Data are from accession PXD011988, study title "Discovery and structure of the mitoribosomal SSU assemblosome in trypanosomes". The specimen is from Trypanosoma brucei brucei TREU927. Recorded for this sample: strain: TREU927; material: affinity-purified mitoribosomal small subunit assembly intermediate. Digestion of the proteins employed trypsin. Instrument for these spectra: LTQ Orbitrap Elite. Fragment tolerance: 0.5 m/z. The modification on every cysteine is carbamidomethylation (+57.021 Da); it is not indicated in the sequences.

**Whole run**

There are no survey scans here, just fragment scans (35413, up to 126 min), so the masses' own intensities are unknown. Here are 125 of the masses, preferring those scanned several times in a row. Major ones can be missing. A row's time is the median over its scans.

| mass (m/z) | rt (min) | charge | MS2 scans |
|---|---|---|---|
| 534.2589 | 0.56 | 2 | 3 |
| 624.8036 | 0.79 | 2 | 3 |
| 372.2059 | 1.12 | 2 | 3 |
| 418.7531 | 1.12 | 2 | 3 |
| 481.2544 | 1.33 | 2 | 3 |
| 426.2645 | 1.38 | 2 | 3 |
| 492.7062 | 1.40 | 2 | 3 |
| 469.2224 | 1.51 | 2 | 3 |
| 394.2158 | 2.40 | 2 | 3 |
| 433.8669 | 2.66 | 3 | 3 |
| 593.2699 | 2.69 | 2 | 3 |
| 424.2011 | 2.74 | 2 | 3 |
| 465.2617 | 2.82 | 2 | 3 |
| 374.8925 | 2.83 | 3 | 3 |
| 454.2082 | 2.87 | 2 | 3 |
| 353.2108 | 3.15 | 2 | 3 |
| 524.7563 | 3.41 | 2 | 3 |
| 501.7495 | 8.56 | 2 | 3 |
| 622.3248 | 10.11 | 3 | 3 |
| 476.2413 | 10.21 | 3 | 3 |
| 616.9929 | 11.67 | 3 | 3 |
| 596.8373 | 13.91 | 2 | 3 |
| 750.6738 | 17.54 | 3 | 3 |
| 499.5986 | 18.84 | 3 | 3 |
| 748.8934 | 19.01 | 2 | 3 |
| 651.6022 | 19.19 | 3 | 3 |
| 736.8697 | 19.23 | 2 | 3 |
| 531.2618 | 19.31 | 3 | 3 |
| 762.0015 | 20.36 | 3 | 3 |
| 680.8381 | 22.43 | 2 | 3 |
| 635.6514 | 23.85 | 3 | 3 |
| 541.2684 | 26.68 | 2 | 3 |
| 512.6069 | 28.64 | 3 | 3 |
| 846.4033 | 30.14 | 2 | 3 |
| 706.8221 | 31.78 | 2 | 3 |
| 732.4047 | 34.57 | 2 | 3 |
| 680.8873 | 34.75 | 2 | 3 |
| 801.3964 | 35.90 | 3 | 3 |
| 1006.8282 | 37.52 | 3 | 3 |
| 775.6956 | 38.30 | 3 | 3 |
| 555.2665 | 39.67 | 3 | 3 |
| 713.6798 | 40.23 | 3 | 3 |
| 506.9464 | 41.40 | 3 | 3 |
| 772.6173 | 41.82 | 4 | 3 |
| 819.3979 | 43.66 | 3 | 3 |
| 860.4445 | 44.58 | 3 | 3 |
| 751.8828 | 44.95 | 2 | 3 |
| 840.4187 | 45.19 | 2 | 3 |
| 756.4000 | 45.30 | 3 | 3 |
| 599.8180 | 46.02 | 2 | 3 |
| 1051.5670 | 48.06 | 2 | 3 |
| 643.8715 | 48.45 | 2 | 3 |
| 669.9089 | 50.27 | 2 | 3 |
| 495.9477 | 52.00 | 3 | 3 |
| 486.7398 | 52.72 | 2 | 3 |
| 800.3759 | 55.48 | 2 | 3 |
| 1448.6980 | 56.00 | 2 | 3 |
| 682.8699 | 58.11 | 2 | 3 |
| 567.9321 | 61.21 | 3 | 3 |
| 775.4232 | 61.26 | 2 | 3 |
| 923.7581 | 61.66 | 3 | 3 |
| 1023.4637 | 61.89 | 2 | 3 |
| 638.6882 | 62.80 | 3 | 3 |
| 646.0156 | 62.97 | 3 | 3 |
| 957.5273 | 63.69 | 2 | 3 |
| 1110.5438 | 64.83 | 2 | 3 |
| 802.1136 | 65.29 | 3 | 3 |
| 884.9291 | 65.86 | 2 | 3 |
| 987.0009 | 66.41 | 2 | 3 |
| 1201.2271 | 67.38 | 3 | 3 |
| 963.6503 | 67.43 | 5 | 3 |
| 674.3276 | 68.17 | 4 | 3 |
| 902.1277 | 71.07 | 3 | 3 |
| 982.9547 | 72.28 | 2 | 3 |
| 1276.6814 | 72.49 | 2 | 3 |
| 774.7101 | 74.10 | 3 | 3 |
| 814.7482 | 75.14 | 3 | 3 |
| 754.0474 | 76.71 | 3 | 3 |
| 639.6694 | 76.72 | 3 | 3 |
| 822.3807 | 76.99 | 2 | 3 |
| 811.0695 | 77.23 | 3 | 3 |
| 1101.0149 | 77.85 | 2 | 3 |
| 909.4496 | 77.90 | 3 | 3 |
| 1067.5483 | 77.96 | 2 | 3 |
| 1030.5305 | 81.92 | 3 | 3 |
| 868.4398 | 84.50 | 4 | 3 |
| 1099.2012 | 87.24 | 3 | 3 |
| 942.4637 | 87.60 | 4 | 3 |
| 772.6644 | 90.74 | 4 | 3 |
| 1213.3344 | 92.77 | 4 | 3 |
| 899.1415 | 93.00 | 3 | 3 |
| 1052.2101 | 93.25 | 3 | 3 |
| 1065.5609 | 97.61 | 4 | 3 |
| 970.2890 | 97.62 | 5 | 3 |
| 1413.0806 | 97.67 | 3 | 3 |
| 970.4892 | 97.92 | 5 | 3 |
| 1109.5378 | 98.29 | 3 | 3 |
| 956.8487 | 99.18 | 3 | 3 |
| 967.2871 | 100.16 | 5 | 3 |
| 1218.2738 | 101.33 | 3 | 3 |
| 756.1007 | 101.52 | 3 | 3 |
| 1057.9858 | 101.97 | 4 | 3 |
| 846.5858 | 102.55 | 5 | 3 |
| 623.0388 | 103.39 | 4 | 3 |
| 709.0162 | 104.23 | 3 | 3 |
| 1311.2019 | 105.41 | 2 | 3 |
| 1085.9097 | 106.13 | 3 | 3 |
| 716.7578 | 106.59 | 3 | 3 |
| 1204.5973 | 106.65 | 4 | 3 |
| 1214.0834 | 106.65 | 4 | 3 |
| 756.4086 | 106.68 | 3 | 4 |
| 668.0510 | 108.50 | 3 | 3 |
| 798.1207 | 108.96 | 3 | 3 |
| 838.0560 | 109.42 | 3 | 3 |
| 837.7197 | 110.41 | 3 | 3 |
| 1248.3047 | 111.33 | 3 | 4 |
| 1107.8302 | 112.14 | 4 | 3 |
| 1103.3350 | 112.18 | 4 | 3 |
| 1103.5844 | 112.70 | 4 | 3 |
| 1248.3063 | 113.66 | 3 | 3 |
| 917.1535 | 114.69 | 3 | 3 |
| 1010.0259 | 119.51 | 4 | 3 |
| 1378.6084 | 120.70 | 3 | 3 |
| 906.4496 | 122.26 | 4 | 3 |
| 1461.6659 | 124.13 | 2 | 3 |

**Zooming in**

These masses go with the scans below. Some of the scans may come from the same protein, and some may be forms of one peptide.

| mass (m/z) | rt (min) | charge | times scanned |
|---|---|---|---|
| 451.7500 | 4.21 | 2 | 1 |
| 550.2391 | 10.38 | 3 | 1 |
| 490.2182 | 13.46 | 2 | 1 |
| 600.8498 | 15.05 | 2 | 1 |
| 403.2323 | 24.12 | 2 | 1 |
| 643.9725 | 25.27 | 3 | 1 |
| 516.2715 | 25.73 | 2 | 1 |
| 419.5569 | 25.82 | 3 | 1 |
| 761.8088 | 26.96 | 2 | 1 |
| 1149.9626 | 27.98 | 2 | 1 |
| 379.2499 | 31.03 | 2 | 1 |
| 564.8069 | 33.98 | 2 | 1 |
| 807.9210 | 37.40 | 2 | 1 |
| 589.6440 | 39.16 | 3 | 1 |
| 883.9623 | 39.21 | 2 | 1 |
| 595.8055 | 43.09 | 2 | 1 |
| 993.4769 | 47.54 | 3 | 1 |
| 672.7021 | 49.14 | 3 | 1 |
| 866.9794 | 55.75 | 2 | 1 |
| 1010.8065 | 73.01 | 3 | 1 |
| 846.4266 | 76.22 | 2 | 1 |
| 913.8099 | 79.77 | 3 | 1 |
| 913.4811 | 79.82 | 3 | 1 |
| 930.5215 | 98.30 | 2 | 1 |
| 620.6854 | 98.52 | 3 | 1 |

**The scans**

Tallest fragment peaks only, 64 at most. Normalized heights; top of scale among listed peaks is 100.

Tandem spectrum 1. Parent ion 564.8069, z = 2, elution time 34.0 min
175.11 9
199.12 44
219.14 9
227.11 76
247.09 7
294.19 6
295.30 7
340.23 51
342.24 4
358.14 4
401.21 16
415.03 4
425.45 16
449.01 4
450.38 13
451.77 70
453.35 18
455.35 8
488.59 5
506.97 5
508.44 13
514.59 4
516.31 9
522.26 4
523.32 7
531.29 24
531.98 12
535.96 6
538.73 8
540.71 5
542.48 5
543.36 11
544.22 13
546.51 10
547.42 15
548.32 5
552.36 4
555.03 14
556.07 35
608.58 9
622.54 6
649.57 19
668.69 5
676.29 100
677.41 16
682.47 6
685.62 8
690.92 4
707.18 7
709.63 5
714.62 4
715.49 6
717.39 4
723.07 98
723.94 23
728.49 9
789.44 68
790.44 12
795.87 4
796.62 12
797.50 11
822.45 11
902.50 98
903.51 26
Leading candidate: ILLLDCPER
Confidence: 99%
Alternative assignments: none close
From: Uncharacterized protein (Tb07.8P12.850, Q57TZ8)
Annotation: 676.29 y5, 902.50 y7, 227.11 b2, 451.77 y7^2, 789.44 y6, 340.23 b3, 199.12 a2, 556.07 precursor-H2O^2, 903.51 y7 isotope, 453.35 b4, 677.41 y5 isotope, 401.21 y3, 544.22 y4-NH3, 508.44 y8^2, 790.44 y6 isotope, 728.49 b6, 175.11 y1

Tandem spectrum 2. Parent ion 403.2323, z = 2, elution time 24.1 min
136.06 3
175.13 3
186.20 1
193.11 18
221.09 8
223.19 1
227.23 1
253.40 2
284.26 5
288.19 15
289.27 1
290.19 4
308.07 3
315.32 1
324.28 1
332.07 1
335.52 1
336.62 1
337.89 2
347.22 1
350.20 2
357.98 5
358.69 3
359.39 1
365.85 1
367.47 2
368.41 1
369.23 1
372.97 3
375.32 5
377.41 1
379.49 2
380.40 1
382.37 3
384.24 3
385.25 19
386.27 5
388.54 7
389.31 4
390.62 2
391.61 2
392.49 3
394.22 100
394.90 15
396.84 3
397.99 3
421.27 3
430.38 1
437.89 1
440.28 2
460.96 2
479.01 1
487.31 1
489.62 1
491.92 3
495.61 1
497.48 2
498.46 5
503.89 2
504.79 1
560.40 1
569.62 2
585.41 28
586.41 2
Leading candidate: GYSLPLR
Confidence: 98%
Alternative assignments: none close
From: Uncharacterized protein (Tb07.8P12.850, Q57TZ8)
Annotation: 394.22 precursor-H2O^2, 585.41 y5, 385.25 y3, 193.11 a2, 288.19 y2, 221.09 b2, 386.27 y3 isotope, 290.19 b3-H2O, 136.06 imm(Y), 421.27 b4, 308.07 b3, 175.13 y1, 586.41 y5 isotope

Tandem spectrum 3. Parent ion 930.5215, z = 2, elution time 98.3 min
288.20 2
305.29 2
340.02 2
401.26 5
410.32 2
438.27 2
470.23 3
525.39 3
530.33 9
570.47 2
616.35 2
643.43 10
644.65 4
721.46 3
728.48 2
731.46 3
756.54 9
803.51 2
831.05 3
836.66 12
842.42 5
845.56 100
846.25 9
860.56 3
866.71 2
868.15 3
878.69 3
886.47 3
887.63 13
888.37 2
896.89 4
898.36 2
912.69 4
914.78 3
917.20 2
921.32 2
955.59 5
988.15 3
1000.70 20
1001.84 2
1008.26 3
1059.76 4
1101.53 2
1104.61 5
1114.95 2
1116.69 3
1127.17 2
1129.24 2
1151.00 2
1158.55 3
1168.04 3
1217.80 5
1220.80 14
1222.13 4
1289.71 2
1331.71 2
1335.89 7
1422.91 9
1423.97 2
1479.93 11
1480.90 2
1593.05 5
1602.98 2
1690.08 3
Leading candidate: GLPLGSDGYLMILEILR
Confidence: 99%
Alternative assignments: none close
From: Uncharacterized protein (Tb07.8P12.850, Q57TZ8)
Annotation: 845.56 y15^2, 1000.70 y8, 1220.80 y10, 887.63 y7, 836.66 y15-H2O^2, 1479.93 y13, 643.43 y5, 756.54 y6, 530.33 y4, 1422.91 y12, 1335.89 y11, 1104.61 b11, 1593.05 y14, 842.42 b9-H2O, 1217.80 b12, 401.26 y3, 955.59 b10-H2O, 525.39 b6, 860.56 b9, 1690.08 y15, 1001.84 y8 isotope, 1423.97 y12 isotope, 438.27 b5, 288.20 y2, 1480.90 y13 isotope

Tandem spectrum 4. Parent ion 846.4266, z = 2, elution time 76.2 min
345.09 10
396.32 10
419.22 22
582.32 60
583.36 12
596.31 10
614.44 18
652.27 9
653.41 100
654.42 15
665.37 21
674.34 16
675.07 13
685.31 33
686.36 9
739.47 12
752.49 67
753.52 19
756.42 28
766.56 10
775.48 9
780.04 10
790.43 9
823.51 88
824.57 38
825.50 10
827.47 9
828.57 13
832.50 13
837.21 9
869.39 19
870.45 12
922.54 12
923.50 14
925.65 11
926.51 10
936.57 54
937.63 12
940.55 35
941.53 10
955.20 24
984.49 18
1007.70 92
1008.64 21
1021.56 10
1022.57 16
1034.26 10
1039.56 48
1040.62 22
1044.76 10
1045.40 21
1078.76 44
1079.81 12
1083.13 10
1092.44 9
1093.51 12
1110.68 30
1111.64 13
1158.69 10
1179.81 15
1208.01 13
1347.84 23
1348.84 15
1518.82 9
Leading candidate: NDDPATAALAVAYMLR
Confidence: 99%
Alternative assignments: none close
From: Uncharacterized protein (Tb07.8P12.850, Q57TZ8)
Annotation: 653.41 y5, 1007.70 y9, 823.51 y7, 752.49 y6, 582.32 y4, 936.57 y8, 1039.56 b11, 1078.76 y10, 824.57 y7 isotope, 940.55 b10, 685.31 b7, 1110.68 b12, 756.42 b8, 1347.84 y13, 1040.62 b11 isotope, 419.22 y3, 1008.64 y9 isotope, 753.52 y6 isotope, 869.39 b9, 614.44 b6, 1022.57 b11-NH3, 654.42 y5 isotope, 1348.84 y13 isotope, 1179.81 y11, 923.50 b10-NH3, 1111.64 b12 isotope, 922.54 b10-H2O, 1093.51 b12-NH3, 1079.81 y10 isotope, 583.36 y4 isotope, 870.45 b9 isotope, 937.63 y8 isotope, 941.53 b10 isotope, 596.31 b6-H2O, 345.09 b3, 1021.56 b11-H2O, 686.36 b7 isotope

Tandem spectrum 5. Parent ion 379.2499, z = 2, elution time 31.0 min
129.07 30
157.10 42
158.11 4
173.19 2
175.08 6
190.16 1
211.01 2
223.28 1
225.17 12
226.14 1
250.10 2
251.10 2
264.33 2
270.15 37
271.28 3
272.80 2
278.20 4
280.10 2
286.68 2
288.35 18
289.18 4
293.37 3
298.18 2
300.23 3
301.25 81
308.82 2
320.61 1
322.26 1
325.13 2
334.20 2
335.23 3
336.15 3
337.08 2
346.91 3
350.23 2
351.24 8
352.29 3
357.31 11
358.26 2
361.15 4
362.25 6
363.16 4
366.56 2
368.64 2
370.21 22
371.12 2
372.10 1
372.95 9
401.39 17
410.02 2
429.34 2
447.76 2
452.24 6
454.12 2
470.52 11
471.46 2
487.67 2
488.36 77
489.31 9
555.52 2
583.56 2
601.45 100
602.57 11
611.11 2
Leading candidate: GVISLLR
Confidence: 99%
Alternative assignments: none close
From: Uncharacterized protein (Tb07.8P12.850, Q57TZ8)
Annotation: 601.45 y5, 301.25 y5^2, 488.36 y4, 157.10 b2, 270.15 b3, 129.07 a2, 370.21 precursor-H2O^2, 288.35 y2, 401.39 y3, 470.52 b5, 602.57 y5 isotope, 357.31 b4, 489.31 y4 isotope, 351.24 y6^2, 452.24 b5-H2O, 175.08 y1, 358.26 b4 isotope, 471.46 b5 isotope

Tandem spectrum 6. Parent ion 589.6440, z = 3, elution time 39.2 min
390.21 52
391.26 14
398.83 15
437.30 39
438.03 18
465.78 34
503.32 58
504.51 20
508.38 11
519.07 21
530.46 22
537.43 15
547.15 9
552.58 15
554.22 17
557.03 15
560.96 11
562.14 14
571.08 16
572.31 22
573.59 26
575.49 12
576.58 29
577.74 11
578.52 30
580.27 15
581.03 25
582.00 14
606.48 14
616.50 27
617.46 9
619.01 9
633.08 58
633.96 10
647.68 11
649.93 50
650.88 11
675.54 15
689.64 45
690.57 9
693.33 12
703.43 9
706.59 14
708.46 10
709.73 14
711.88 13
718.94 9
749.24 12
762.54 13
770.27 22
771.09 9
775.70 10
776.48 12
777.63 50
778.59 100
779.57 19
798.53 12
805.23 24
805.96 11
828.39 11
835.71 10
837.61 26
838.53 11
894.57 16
Leading candidate: SAISHVLEGPCILSQR
Confidence: 99%
Alternative assignments: none close
From: Uncharacterized protein (Tb07.8P12.850, Q57TZ8)
Annotation: 633.08 b12^2, 503.32 y4, 390.21 y3, 689.64 b13^2, 437.30 y7^2, 465.78 y8^2, 576.58 b11^2, 616.50 y5, 837.61 b8, 805.23 y14^2, 530.46 y9^2, 504.51 y4 isotope, 894.57 b9, 391.26 y3 isotope, 776.48 y6, 838.53 b8 isotope, 708.46 b7, 617.46 y5 isotope

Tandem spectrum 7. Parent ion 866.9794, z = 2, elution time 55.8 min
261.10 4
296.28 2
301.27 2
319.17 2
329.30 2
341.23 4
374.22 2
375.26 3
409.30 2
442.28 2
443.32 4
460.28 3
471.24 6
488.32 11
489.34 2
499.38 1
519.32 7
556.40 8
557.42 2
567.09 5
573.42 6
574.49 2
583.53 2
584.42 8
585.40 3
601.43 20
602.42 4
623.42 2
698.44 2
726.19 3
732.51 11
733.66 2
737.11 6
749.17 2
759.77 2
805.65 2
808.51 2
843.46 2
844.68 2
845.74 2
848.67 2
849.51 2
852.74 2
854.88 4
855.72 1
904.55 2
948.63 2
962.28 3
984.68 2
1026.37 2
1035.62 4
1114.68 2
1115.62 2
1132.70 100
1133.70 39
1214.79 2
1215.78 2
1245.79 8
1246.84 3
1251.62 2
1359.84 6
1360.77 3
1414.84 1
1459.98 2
Leading candidate: LFLNLPSSEGGVSLTAK
Confidence: 99%
Alternative assignments: none close
From: Uncharacterized protein (Tb07.8P12.850, Q57TZ8)
Annotation: 1132.70 y12, 1133.70 y12 isotope, 601.43 b5, 488.32 b4, 732.51 y8, 584.42 b5-NH3, 1245.79 y13, 519.32 y5, 573.42 a5, 737.11 y15^2, 1359.84 y14, 471.24 b4-NH3, 567.09 y12^2, 602.42 b5 isotope, 1035.62 y11, 261.10 b2, 460.28 a4, 1360.77 y14 isotope, 1246.84 y13 isotope, 585.40 b5-NH3 isotope, 489.34 b4 isotope, 623.42 y13^2, 374.22 b3, 733.66 y8 isotope, 1214.79 b12, 319.17 y3, 1215.78 b12 isotope, 1414.84 b14

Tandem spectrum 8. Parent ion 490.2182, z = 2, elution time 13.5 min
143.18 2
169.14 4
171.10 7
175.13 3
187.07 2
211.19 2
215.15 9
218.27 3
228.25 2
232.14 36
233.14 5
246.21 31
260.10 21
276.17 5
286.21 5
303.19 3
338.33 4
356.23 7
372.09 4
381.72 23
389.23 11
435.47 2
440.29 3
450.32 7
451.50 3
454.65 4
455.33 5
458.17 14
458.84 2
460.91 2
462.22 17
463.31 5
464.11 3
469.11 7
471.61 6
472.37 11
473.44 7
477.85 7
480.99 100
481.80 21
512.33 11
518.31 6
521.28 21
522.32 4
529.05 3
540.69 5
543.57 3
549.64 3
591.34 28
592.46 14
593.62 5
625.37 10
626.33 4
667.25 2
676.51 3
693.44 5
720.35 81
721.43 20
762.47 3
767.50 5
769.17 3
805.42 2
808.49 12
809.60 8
Leading candidate: CVEEWTR
Confidence: 99%
Alternative assignments: none close
From: Uncharacterized protein (Tb07.8P12.850, Q57TZ8)
Annotation: 480.99 precursor-H2O^2, 720.35 y5, 232.14 a2, 591.34 y4, 260.10 b2, 721.43 y5 isotope, 462.22 y3, 592.46 y4 isotope, 389.23 b3, 518.31 b4, 463.31 y3 isotope, 276.17 y2, 175.13 y1, 805.42 b6

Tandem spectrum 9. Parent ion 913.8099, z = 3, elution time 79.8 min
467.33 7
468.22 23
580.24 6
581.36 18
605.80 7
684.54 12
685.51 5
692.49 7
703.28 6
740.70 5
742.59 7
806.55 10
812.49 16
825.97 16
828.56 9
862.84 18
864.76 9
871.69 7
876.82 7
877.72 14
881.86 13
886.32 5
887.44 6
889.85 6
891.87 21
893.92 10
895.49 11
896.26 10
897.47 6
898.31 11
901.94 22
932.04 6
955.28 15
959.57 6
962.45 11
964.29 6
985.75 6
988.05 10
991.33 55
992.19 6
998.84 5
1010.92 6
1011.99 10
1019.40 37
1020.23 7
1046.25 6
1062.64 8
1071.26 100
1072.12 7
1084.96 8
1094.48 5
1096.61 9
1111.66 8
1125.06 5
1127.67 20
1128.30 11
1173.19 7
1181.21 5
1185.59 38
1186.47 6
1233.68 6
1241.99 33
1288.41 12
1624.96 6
Leading candidate: QQIDLCGSLLQCLIHFGAPQNVVK selected as M+1
Confidence: 98%
Alternative assignments: none close
From: Uncharacterized protein (Tb07.8P12.850, Q57TZ8)
Annotation: 1071.26 y19^2, 991.33 y18^2, 1185.59 y21^2, 1019.40 b18-H2O^2 or b18-NH3^2, 1241.99 y22^2, 468.22 b4-NH3, 1127.67 y20^2, 862.84 y15^2, 812.49 y8, 955.28 b16-H2O^2 or b16-NH3^2, 881.86 b15-NH3^2 or b15-H2O^2, 684.54 y6, 962.45 y17^2, 1128.30 b10, 1096.61 y10, 959.57 y9, 580.24 b5-H2O, 685.51 y6 isotope

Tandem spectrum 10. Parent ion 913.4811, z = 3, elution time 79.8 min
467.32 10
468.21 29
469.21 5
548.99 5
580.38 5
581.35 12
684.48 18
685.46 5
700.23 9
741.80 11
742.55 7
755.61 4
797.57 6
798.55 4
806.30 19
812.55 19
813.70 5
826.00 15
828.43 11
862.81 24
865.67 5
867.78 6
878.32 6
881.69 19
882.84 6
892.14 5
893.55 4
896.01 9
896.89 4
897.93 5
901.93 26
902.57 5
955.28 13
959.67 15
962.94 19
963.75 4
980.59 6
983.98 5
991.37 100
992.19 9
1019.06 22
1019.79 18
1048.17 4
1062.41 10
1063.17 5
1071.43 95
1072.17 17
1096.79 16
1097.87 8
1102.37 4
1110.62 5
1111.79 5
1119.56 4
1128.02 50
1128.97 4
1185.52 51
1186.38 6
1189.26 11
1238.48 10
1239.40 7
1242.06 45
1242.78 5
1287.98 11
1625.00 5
Leading candidate: QQIDLCGSLLQCLIHFGAPQNVVK
Confidence: 90%
Alternative assignments: none close
From: Uncharacterized protein (Tb07.8P12.850, Q57TZ8)
Annotation: 991.37 y18^2, 1071.43 y19^2, 1185.52 y21^2, 1128.02 y20^2, 1242.06 y22^2, 468.21 b4-NH3, 862.81 y15^2, 1019.06 b18-H2O^2, 812.55 y8, 881.69 b15-H2O^2, 962.94 y17^2, 806.30 y14^2, 684.48 y6, 1096.79 y10, 959.67 y9, 955.28 b16-H2O^2, 581.35 b5-NH3, 741.80 y13^2, 828.43 y22^3, 1287.98 b23-H2O^2, 467.32 b4-H2O, 700.23 b12-H2O^2, 1097.87 y10 isotope, 548.99 y10^2, 1110.62 b10-H2O, 813.70 y8 isotope, 685.46 y6 isotope, 902.57 b8, 469.21 b4-NH3 isotope, 580.38 b5-H2O, 755.61 y7

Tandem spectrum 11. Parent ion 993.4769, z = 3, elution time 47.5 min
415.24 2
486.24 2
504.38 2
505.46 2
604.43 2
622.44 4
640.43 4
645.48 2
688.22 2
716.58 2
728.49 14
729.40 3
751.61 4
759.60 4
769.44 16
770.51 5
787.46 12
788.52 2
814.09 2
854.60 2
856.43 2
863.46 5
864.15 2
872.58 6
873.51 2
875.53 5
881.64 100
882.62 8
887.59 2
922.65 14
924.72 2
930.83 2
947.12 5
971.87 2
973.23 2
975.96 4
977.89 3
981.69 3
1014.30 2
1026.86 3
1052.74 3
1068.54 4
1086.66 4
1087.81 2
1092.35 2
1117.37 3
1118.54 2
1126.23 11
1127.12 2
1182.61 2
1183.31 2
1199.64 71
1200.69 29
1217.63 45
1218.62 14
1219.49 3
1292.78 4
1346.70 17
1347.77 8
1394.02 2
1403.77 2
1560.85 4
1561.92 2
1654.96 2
Leading candidate: AAYQTLHTSLMPPSSTSSENFPEEVVR
Confidence: 90%
Alternative assignments: none close
From: Uncharacterized protein (Tb07.8P12.850, Q57TZ8)
Annotation: 881.64 y16^2, 1199.64 b11-H2O, 1217.63 b11, 1218.62 b11 isotope, 728.49 y6, 1126.23 b21^2, 872.58 y16-H2O^2, 875.53 y7, 947.12 y17^2, 1086.66 b10, 1292.78 y11, 1068.54 b10-H2O, 1052.74 b20^2, 729.40 y6 isotope, 887.59 b17^2, 1087.81 b10 isotope

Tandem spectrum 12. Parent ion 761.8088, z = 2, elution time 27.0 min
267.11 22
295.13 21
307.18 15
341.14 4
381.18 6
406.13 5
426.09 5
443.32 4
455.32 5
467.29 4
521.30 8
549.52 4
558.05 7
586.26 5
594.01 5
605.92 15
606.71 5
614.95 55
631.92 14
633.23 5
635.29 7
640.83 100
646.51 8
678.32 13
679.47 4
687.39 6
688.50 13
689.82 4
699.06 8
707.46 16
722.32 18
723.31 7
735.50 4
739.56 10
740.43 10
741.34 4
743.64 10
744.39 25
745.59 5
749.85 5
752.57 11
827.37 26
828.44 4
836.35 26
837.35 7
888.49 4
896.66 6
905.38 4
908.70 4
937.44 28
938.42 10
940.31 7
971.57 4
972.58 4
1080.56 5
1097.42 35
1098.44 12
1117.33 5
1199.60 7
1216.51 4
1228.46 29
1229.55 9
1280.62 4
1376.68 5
Leading candidate: FFMCTNSNDVCK
Confidence: 99%
Alternative assignments: none close
From: Uncharacterized protein (Tb07.8P12.850, Q57TZ8)
Annotation: 614.95 y10^2, 1097.42 y9, 1228.46 y10, 937.44 y8, 836.35 y7, 267.11 a2, 295.13 b2, 722.32 y6, 307.18 y2, 605.92 y10-H2O^2, 688.50 y11^2, 1098.44 y9 isotope, 752.57 precursor-H2O^2, 938.42 y8 isotope, 1229.55 y10 isotope, 521.30 y4, 635.29 y5, 723.31 y6 isotope, 837.35 y7 isotope, 687.39 b5, 586.26 b4, 426.09 b3, 406.13 y3, 1117.33 b9, 1216.51 b10

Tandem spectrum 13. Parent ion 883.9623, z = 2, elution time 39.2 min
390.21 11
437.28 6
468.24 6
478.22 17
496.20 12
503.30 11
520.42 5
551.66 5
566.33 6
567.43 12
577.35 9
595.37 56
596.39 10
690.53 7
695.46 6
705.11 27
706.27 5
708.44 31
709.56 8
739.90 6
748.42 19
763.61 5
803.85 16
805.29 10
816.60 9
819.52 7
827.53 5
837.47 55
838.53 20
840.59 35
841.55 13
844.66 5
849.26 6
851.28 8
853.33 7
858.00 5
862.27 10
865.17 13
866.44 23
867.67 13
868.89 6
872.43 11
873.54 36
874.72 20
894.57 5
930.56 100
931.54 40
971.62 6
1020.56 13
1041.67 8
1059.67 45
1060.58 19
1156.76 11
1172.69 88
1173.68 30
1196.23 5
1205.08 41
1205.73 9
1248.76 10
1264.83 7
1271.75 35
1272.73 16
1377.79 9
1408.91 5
The same neutral mass as scan 6, in a different charge state and at about the same time. Recurring here: scan 6's b7, b8, b9, y3, y4 and y14^2.
Leading candidate: SAISHVLEGPCILSQR
Confidence: 99%
Alternative assignments: none close
From: Uncharacterized protein (Tb07.8P12.850, Q57TZ8)
Annotation: 930.56 y8, 1172.69 y10, 595.37 b6, 837.47 b8, 1059.67 y9, 931.54 y8 isotope, 873.54 y7, 1271.75 y11, 840.59 y15^2, 708.44 b7, 1173.68 y10 isotope, 705.11 y12^2, 838.53 b8 isotope, 874.72 y7 isotope, 1060.58 y9 isotope, 748.42 y13^2, 478.22 b5-H2O, 1272.73 y11 isotope, 567.43 a6, 496.20 b5, 390.21 y3, 503.30 y4, 596.39 b6 isotope, 805.29 y14^2, 1377.79 b13, 577.35 b6-H2O, 1041.67 y9-H2O, 709.56 b7 isotope, 819.52 b8-H2O, 1264.83 b12, 690.53 b7-H2O, 468.24 a5, 894.57 b9, 1408.91 y12

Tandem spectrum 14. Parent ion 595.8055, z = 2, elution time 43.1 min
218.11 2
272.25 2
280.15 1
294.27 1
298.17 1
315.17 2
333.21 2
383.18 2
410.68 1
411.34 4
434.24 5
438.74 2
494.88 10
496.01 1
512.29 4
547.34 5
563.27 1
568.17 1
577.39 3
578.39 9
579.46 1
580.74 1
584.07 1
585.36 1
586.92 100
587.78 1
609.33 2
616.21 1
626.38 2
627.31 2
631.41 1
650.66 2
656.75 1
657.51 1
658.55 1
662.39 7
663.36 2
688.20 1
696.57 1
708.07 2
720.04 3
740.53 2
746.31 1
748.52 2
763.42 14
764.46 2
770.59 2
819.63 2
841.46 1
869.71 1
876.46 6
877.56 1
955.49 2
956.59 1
Leading candidate: QWLTDLTDAK
Confidence: 99%
Alternative assignments: none close
From: Uncharacterized protein (Tb07.8P12.850, Q57TZ8)
Annotation: 586.92 precursor-H2O^2, 763.42 y7, 662.39 y6, 876.46 y8, 547.34 y5, 434.24 y4, 512.29 b4-NH3, 411.34 b3-NH3, 218.11 y2, 626.38 b5-H2O, 333.21 y3, 438.74 y8^2, 955.49 b8-H2O, 764.46 y7 isotope, 663.36 y6 isotope, 877.56 y8 isotope, 956.59 b8-H2O isotope

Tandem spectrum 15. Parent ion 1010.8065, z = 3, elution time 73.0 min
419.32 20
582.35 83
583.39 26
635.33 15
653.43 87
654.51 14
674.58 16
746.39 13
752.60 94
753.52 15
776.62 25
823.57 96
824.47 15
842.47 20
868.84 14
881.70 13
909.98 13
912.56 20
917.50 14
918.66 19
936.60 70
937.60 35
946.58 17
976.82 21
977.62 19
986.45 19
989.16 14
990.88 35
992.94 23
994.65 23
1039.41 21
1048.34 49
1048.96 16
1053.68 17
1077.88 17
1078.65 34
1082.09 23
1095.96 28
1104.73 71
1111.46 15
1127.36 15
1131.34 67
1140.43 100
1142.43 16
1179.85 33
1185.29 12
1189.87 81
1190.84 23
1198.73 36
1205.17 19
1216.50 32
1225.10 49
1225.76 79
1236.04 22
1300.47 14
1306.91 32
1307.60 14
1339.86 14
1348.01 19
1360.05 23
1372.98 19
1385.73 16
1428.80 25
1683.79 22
Compared with scan 4, this peptide measures about 1338.56 Da heavier. Recurring here: that scan's y3, y4, y5, y6, y7, y8, y10 and y11. Shifted by that mass: that scan's b3 to 1683.79 (b14 here).
Leading candidate: TCEMIIESSCKNDDPATAALAVAYMLR
Confidence: 99%
Alternative assignments: none close
From: Uncharacterized protein (Tb07.8P12.850, Q57TZ8)
Annotation: 1140.43 b21^2, 823.57 y7, 752.60 y6, 653.43 y5, 582.35 y4, 1189.87 b22^2, 1104.73 b20^2, 936.60 y8, 1048.34 b19^2, 1225.10 b23^2, 1198.73 y22^2, 990.88 y18^2, 937.60 y8 isotope, 1078.65 y10, 1179.85 y11, 1306.91 b24^2, 583.39 y4 isotope, 1428.80 b26^2, 1683.79 b14, 842.47 b14^2, 419.32 y3, 1077.88 y20^2, 674.58 y13^2, 1142.43 y21^2, 824.47 y7 isotope, 635.33 b5, 753.52 y6 isotope, 654.51 y5 isotope, 917.50 b16-H2O^2

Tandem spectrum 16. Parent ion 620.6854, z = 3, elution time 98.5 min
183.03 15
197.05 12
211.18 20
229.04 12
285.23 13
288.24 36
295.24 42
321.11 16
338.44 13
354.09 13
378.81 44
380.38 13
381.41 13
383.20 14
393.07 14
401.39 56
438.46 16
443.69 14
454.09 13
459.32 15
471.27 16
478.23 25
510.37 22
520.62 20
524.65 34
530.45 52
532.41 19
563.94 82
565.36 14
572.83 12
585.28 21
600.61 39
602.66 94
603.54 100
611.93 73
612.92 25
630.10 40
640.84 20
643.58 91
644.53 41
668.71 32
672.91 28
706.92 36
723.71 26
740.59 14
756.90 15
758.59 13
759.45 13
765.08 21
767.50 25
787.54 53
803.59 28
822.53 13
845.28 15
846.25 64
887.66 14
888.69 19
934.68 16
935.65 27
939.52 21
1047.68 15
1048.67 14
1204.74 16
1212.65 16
Same neutral mass as scan 3, in a different charge state and at about the same time. Recurring here: scan 3's b5, y2, y3, y4, y5 and y7.
Leading candidate: GLPLGSDGYLMILEILR
Confidence: 90%
Alternative assignments: none close
From: Uncharacterized protein (Tb07.8P12.850, Q57TZ8)
Annotation: 643.58 y5, 401.39 y3, 530.45 y4, 378.81 y6^2, 644.53 y5 isotope, 600.61 b12-H2O^2, 288.24 y2, 668.71 y11^2, 438.46 b5, 740.59 y13^2, 887.66 y7, 381.41 b4

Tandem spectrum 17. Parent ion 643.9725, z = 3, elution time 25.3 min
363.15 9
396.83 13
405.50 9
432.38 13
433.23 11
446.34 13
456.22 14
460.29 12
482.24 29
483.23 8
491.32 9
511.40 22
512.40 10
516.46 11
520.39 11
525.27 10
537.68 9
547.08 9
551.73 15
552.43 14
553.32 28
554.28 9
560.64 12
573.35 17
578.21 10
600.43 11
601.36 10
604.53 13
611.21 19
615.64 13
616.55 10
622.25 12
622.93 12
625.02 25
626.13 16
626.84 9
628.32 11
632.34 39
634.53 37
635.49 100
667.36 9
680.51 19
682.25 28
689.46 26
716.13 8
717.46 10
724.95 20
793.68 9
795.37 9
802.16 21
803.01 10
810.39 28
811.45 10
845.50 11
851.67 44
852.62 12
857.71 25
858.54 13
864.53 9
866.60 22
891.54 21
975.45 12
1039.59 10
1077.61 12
Leading candidate: VVQCHGPIGTAQEAFCR
Confidence: 99%
Alternative assignments: none close
From: Uncharacterized protein (Tb07.8P12.850, Q57TZ8)
Annotation: 482.24 y3, 553.32 y4, 810.39 y6, 682.25 y5, 689.46 b13^2, 625.02 b12^2, 866.60 y15^2, 891.54 b8, 724.95 b14^2, 446.34 b8^2, 520.39 y9^2, 1039.59 y9, 525.27 b10^2, 811.45 y6 isotope, 554.28 y4 isotope, 483.23 y3 isotope

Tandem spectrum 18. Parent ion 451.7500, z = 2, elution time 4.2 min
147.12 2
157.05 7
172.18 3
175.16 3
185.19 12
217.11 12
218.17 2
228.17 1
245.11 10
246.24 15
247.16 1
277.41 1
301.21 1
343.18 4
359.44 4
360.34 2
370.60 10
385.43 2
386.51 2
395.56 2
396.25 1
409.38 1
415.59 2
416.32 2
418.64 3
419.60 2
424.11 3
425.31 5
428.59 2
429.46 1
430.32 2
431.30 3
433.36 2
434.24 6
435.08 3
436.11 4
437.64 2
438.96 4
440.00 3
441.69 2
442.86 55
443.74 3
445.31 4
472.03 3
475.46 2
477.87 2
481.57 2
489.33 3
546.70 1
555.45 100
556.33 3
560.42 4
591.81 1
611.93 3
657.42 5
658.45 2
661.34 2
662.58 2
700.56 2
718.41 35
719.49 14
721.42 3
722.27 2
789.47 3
Leading candidate: LAGTAQDVK
Confidence: 99%
Alternative assignments: none close
From: Uncharacterized protein (Tb07.8P12.850, Q57TZ8)
Annotation: 442.86 precursor-H2O^2, 718.41 y7, 246.24 y2, 719.49 y7 isotope, 185.19 b2, 245.11 y4^2, 657.42 b7, 560.42 y5, 789.47 y8, 489.33 y4, 658.45 b7 isotope

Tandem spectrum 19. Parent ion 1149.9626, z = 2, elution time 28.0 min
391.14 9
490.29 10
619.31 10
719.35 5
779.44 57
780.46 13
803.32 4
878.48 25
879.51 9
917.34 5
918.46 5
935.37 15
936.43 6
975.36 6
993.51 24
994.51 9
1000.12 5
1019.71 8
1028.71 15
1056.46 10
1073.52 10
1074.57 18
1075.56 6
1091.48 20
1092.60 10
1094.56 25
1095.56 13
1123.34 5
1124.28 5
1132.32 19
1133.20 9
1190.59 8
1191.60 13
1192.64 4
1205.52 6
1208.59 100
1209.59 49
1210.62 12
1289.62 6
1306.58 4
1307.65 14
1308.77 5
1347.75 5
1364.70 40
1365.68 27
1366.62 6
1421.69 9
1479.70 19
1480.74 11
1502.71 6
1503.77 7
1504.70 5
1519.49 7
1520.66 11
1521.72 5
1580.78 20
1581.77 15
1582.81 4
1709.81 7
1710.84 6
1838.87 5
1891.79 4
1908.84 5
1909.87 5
Leading candidate: NEGCEETDGVNTDVCEVESR
Confidence: 99%
Alternative assignments: none close
From: Uncharacterized protein (Tb07.8P12.850, Q57TZ8)
Annotation: 1208.59 y10, 779.44 y6, 1209.59 y10 isotope, 1364.70 y12, 1365.68 y12 isotope, 1094.56 y9, 878.48 y7, 993.51 y8, 1580.78 y14, 1091.48 b10, 1479.70 y13, 1581.77 y14 isotope, 935.37 b8, 1028.71 y18^2, 1307.65 y11, 780.46 y6 isotope, 1095.56 y9 isotope, 1191.60 y10-NH3, 1520.66 b14, 1480.74 y13 isotope, 619.31 y5, 1092.60 b10 isotope, 1073.52 b10-H2O, 490.29 y4, 879.51 y7 isotope, 391.14 y3, 994.51 y8 isotope, 1421.69 b13, 1190.59 y10-H2O, 1019.71 y18-H2O^2, 1709.81 y15, 1503.77 b14-NH3, 1205.52 b11, 975.36 b9-NH3, 936.43 b8 isotope, 1710.84 y15 isotope, 1502.71 b14-H2O, 1908.84 b17, 1521.72 b14 isotope, 719.35 b6, 1504.70 b14-NH3 isotope, 1308.77 y11 isotope, 1909.87 b17 isotope, 917.34 b8-H2O, 1347.75 y12-NH3, 1000.12 y17^2, 1838.87 y16, 1192.64 y10-NH3 isotope, 803.32 b7-NH3, 1306.58 b12, 1891.79 b17-NH3

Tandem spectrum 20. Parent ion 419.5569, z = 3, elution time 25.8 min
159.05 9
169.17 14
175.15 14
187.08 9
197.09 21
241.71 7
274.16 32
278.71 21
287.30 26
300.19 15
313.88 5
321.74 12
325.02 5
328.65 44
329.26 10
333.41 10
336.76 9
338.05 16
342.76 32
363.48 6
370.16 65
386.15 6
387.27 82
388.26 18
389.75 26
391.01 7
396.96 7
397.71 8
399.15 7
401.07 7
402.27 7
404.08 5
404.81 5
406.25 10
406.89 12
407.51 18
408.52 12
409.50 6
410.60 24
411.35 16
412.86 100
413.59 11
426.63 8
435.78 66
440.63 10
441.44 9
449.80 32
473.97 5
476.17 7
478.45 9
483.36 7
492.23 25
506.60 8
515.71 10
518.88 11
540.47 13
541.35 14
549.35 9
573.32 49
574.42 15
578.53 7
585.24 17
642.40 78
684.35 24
Leading candidate: TSHVCVWLVR
Confidence: 99%
Alternative assignments: none close
From: Uncharacterized protein (Tb07.8P12.850, Q57TZ8)
Annotation: 387.27 y3, 435.78 b7^2, 573.32 y4, 274.16 y2, 342.76 b6^2, 287.30 y4^2, 492.23 b8^2, 684.35 b6, 388.26 y3 isotope, 585.24 b5, 574.42 y4 isotope, 175.15 y1, 413.59 precursor-H2O^3, 159.05 imm(W), 336.76 y5^2, 578.53 y9^2, 483.36 b8-H2O^2

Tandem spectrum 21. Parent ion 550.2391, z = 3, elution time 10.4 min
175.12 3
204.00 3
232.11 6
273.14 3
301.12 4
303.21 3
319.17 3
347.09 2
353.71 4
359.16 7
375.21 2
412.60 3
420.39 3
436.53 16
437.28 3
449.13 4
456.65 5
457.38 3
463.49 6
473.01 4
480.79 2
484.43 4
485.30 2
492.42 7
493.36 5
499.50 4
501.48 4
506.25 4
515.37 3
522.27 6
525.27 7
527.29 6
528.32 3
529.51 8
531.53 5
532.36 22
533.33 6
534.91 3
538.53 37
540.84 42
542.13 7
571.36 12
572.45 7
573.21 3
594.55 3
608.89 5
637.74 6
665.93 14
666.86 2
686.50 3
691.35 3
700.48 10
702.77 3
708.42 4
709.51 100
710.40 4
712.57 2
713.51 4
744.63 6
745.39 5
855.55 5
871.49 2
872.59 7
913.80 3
Leading candidate: CASGGGTGECDLSLHK
Confidence: 99%
Alternative assignments: none close
From: Uncharacterized protein (Tb07.8P12.850, Q57TZ8)
Annotation: 709.51 y14^2, 436.53 y7^2, 665.93 y13^2, 571.36 y10-H2O^2, 700.48 y14-H2O^2, 232.11 b2, 484.43 y4, 319.17 b3

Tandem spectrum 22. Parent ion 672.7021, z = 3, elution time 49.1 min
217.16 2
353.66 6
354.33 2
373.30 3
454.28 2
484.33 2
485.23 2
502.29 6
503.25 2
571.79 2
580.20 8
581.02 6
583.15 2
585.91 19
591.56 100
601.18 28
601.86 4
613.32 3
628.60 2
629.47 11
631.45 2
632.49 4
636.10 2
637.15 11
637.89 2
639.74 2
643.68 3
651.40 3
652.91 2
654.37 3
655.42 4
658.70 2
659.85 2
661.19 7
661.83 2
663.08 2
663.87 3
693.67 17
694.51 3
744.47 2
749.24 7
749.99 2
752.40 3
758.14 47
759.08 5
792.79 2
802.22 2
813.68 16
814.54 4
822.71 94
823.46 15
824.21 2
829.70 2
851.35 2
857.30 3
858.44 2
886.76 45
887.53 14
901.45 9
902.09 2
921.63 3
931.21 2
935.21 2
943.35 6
Leading candidate: MIKEEIIPQIDEVFRR
Confidence: 99%
Alternative assignments: none close
From: Uncharacterized protein (Tb07.8P12.850, Q57TZ8)
Annotation: 591.56 y14^3, 822.71 y13^2, 758.14 y12^2, 886.76 y14^2, 693.67 y11^2, 813.68 y13-H2O^2, 637.15 y10^2, 629.47 y15^3, 580.20 y9^2, 502.29 b4, 373.30 b3, 613.32 b5-H2O, 921.63 b15^2, 217.16 a2, 485.23 b4-NH3, 503.25 b4 isotope

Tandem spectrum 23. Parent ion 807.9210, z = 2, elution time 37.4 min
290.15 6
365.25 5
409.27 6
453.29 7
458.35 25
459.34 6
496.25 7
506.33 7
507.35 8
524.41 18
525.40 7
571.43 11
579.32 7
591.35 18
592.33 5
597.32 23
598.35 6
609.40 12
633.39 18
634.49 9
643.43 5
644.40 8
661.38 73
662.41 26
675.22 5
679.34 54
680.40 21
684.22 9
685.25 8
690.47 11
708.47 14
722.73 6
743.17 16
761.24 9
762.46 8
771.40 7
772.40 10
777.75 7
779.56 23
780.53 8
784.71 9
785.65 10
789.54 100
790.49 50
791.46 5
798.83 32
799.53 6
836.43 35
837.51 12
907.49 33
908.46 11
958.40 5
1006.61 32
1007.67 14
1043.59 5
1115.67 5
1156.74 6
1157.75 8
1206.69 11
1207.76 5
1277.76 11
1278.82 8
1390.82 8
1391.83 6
Leading candidate: HSIASIVAPEGFCVK
Confidence: 99%
Alternative assignments: none close
From: Uncharacterized protein (Tb07.8P12.850, Q57TZ8)
Annotation: 836.43 y7, 907.49 y8, 1006.61 y9, 798.83 precursor-H2O^2, 779.56 b8, 591.35 b6-H2O, 1007.67 y9 isotope, 708.47 b7, 609.40 b6, 837.51 y7 isotope, 1206.69 y11, 690.47 b7-H2O, 908.46 y8 isotope, 1277.76 y12, 1390.82 y13, 1278.82 y12 isotope, 780.53 b8 isotope, 496.25 b5, 1391.83 y13 isotope, 409.27 b4, 1207.76 y11 isotope

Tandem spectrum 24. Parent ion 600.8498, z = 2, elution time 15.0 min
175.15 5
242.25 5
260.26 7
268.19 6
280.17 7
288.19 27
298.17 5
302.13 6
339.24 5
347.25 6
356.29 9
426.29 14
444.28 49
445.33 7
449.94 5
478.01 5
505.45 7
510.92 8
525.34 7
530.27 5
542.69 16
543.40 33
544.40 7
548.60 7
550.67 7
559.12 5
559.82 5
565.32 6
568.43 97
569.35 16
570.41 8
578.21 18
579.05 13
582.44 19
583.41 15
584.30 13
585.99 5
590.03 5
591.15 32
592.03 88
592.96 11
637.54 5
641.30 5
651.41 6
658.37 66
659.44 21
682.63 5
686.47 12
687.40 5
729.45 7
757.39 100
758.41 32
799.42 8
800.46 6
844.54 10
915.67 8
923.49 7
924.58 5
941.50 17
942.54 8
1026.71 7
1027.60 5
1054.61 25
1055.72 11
Leading candidate: RITTGEVPSLK
Confidence: 95%
Alternative assignments: none close
From: Uncharacterized protein (Tb07.8P12.850, Q57TZ8)
Annotation: 757.39 b7, 592.03 precursor-H2O^2, 658.37 b6, 444.28 y4, 543.40 y5, 758.41 b7 isotope, 1054.61 b10, 659.44 b6 isotope, 941.50 b9, 426.29 y4-H2O, 1055.72 b10 isotope, 356.29 y7-H2O^2, 942.54 b9 isotope, 923.49 b9-H2O, 525.34 y5-H2O, 445.33 y4 isotope, 260.26 y2, 544.40 y5 isotope, 347.25 y3, 641.30 b6-NH3

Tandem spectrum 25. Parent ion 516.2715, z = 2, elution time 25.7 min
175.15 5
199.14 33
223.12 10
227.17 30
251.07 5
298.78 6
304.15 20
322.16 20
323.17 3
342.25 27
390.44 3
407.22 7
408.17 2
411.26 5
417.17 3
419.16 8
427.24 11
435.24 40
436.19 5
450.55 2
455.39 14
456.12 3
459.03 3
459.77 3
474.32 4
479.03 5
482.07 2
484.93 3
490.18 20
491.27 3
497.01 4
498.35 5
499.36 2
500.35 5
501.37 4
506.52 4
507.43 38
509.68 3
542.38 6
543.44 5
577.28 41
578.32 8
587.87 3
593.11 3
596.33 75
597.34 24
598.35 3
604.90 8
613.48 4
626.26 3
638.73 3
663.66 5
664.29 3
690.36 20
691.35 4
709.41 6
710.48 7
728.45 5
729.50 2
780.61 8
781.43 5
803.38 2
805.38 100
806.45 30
Leading candidate: LLDLSADER
Confidence: 99%
Alternative assignments: none close
From: Uncharacterized protein (Tb07.8P12.850, Q57TZ8)
Annotation: 805.38 y7, 577.28 y5, 507.43 precursor-H2O^2, 199.14 a2, 227.17 b2, 806.45 y7 isotope, 342.25 b3, 490.18 y4, 690.36 y6, 304.15 y2, 455.39 b4, 578.32 y5 isotope, 419.16 y3, 710.48 b7-H2O, 542.38 b5, 175.15 y1, 728.45 b7, 691.35 y6 isotope, 613.48 b6, 491.27 y4 isotope, 729.50 b7 isotope

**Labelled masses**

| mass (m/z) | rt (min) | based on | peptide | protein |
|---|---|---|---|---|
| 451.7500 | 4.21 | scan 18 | LAGTAQDVK | Tb07.8P12.850 |
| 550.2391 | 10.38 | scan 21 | CASGGGTGECDLSLHK | Tb07.8P12.850 |
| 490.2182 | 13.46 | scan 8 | CVEEWTR | Tb07.8P12.850 |
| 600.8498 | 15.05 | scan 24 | RITTGEVPSLK | Tb07.8P12.850 |
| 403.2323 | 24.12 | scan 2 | GYSLPLR | Tb07.8P12.850 |
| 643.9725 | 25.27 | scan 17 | VVQCHGPIGTAQEAFCR | Tb07.8P12.850 |
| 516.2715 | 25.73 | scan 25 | LLDLSADER | Tb07.8P12.850 |
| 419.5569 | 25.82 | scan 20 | TSHVCVWLVR | Tb07.8P12.850 |
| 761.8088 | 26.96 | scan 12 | FFMCTNSNDVCK | Tb07.8P12.850 |
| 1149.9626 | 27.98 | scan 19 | NEGCEETDGVNTDVCEVESR | Tb07.8P12.850 |
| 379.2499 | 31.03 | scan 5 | GVISLLR | Tb07.8P12.850 |
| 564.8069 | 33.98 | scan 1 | ILLLDCPER | Tb07.8P12.850 |
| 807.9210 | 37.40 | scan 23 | HSIASIVAPEGFCVK | Tb07.8P12.850 |
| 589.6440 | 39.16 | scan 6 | SAISHVLEGPCILSQR | Tb07.8P12.850 |
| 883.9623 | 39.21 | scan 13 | SAISHVLEGPCILSQR | Tb07.8P12.850 |
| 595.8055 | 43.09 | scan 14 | QWLTDLTDAK | Tb07.8P12.850 |
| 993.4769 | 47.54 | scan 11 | AAYQTLHTSLMPPSSTSSENFPEEVVR | Tb07.8P12.850 |
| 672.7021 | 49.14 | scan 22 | MIKEEIIPQIDEVFRR | Tb07.8P12.850 |
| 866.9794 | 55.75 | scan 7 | LFLNLPSSEGGVSLTAK | Tb07.8P12.850 |
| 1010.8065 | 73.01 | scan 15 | TCEMIIESSCKNDDPATAALAVAYMLR | Tb07.8P12.850 |
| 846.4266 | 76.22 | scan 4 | NDDPATAALAVAYMLR | Tb07.8P12.850 |
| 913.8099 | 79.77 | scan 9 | QQIDLCGSLLQCLIHFGAPQNVVK selected as M+1 | Tb07.8P12.850 |
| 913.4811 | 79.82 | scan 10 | QQIDLCGSLLQCLIHFGAPQNVVK | Tb07.8P12.850 |
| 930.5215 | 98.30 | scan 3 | GLPLGSDGYLMILEILR | Tb07.8P12.850 |
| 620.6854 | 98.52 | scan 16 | GLPLGSDGYLMILEILR | Tb07.8P12.850 |

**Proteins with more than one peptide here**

- Scans 1, 2, 3, 4, 5, 6, 7, 8, 9, 10, 11, 12, 13, 14, 15, 16, 17, 18, 19, 20, 21, 22, 23, 24 and 25: 22 peptides of Uncharacterized protein (Tb07.8P12.850, Q57TZ8). These scans cover residues 38-44, 96-104, 164-231, 247-262, 267-303, 344-360, 381-395, 420-435, 438-456, 481-492, 656-689, 706-748 and 756-765 of its 773 residues.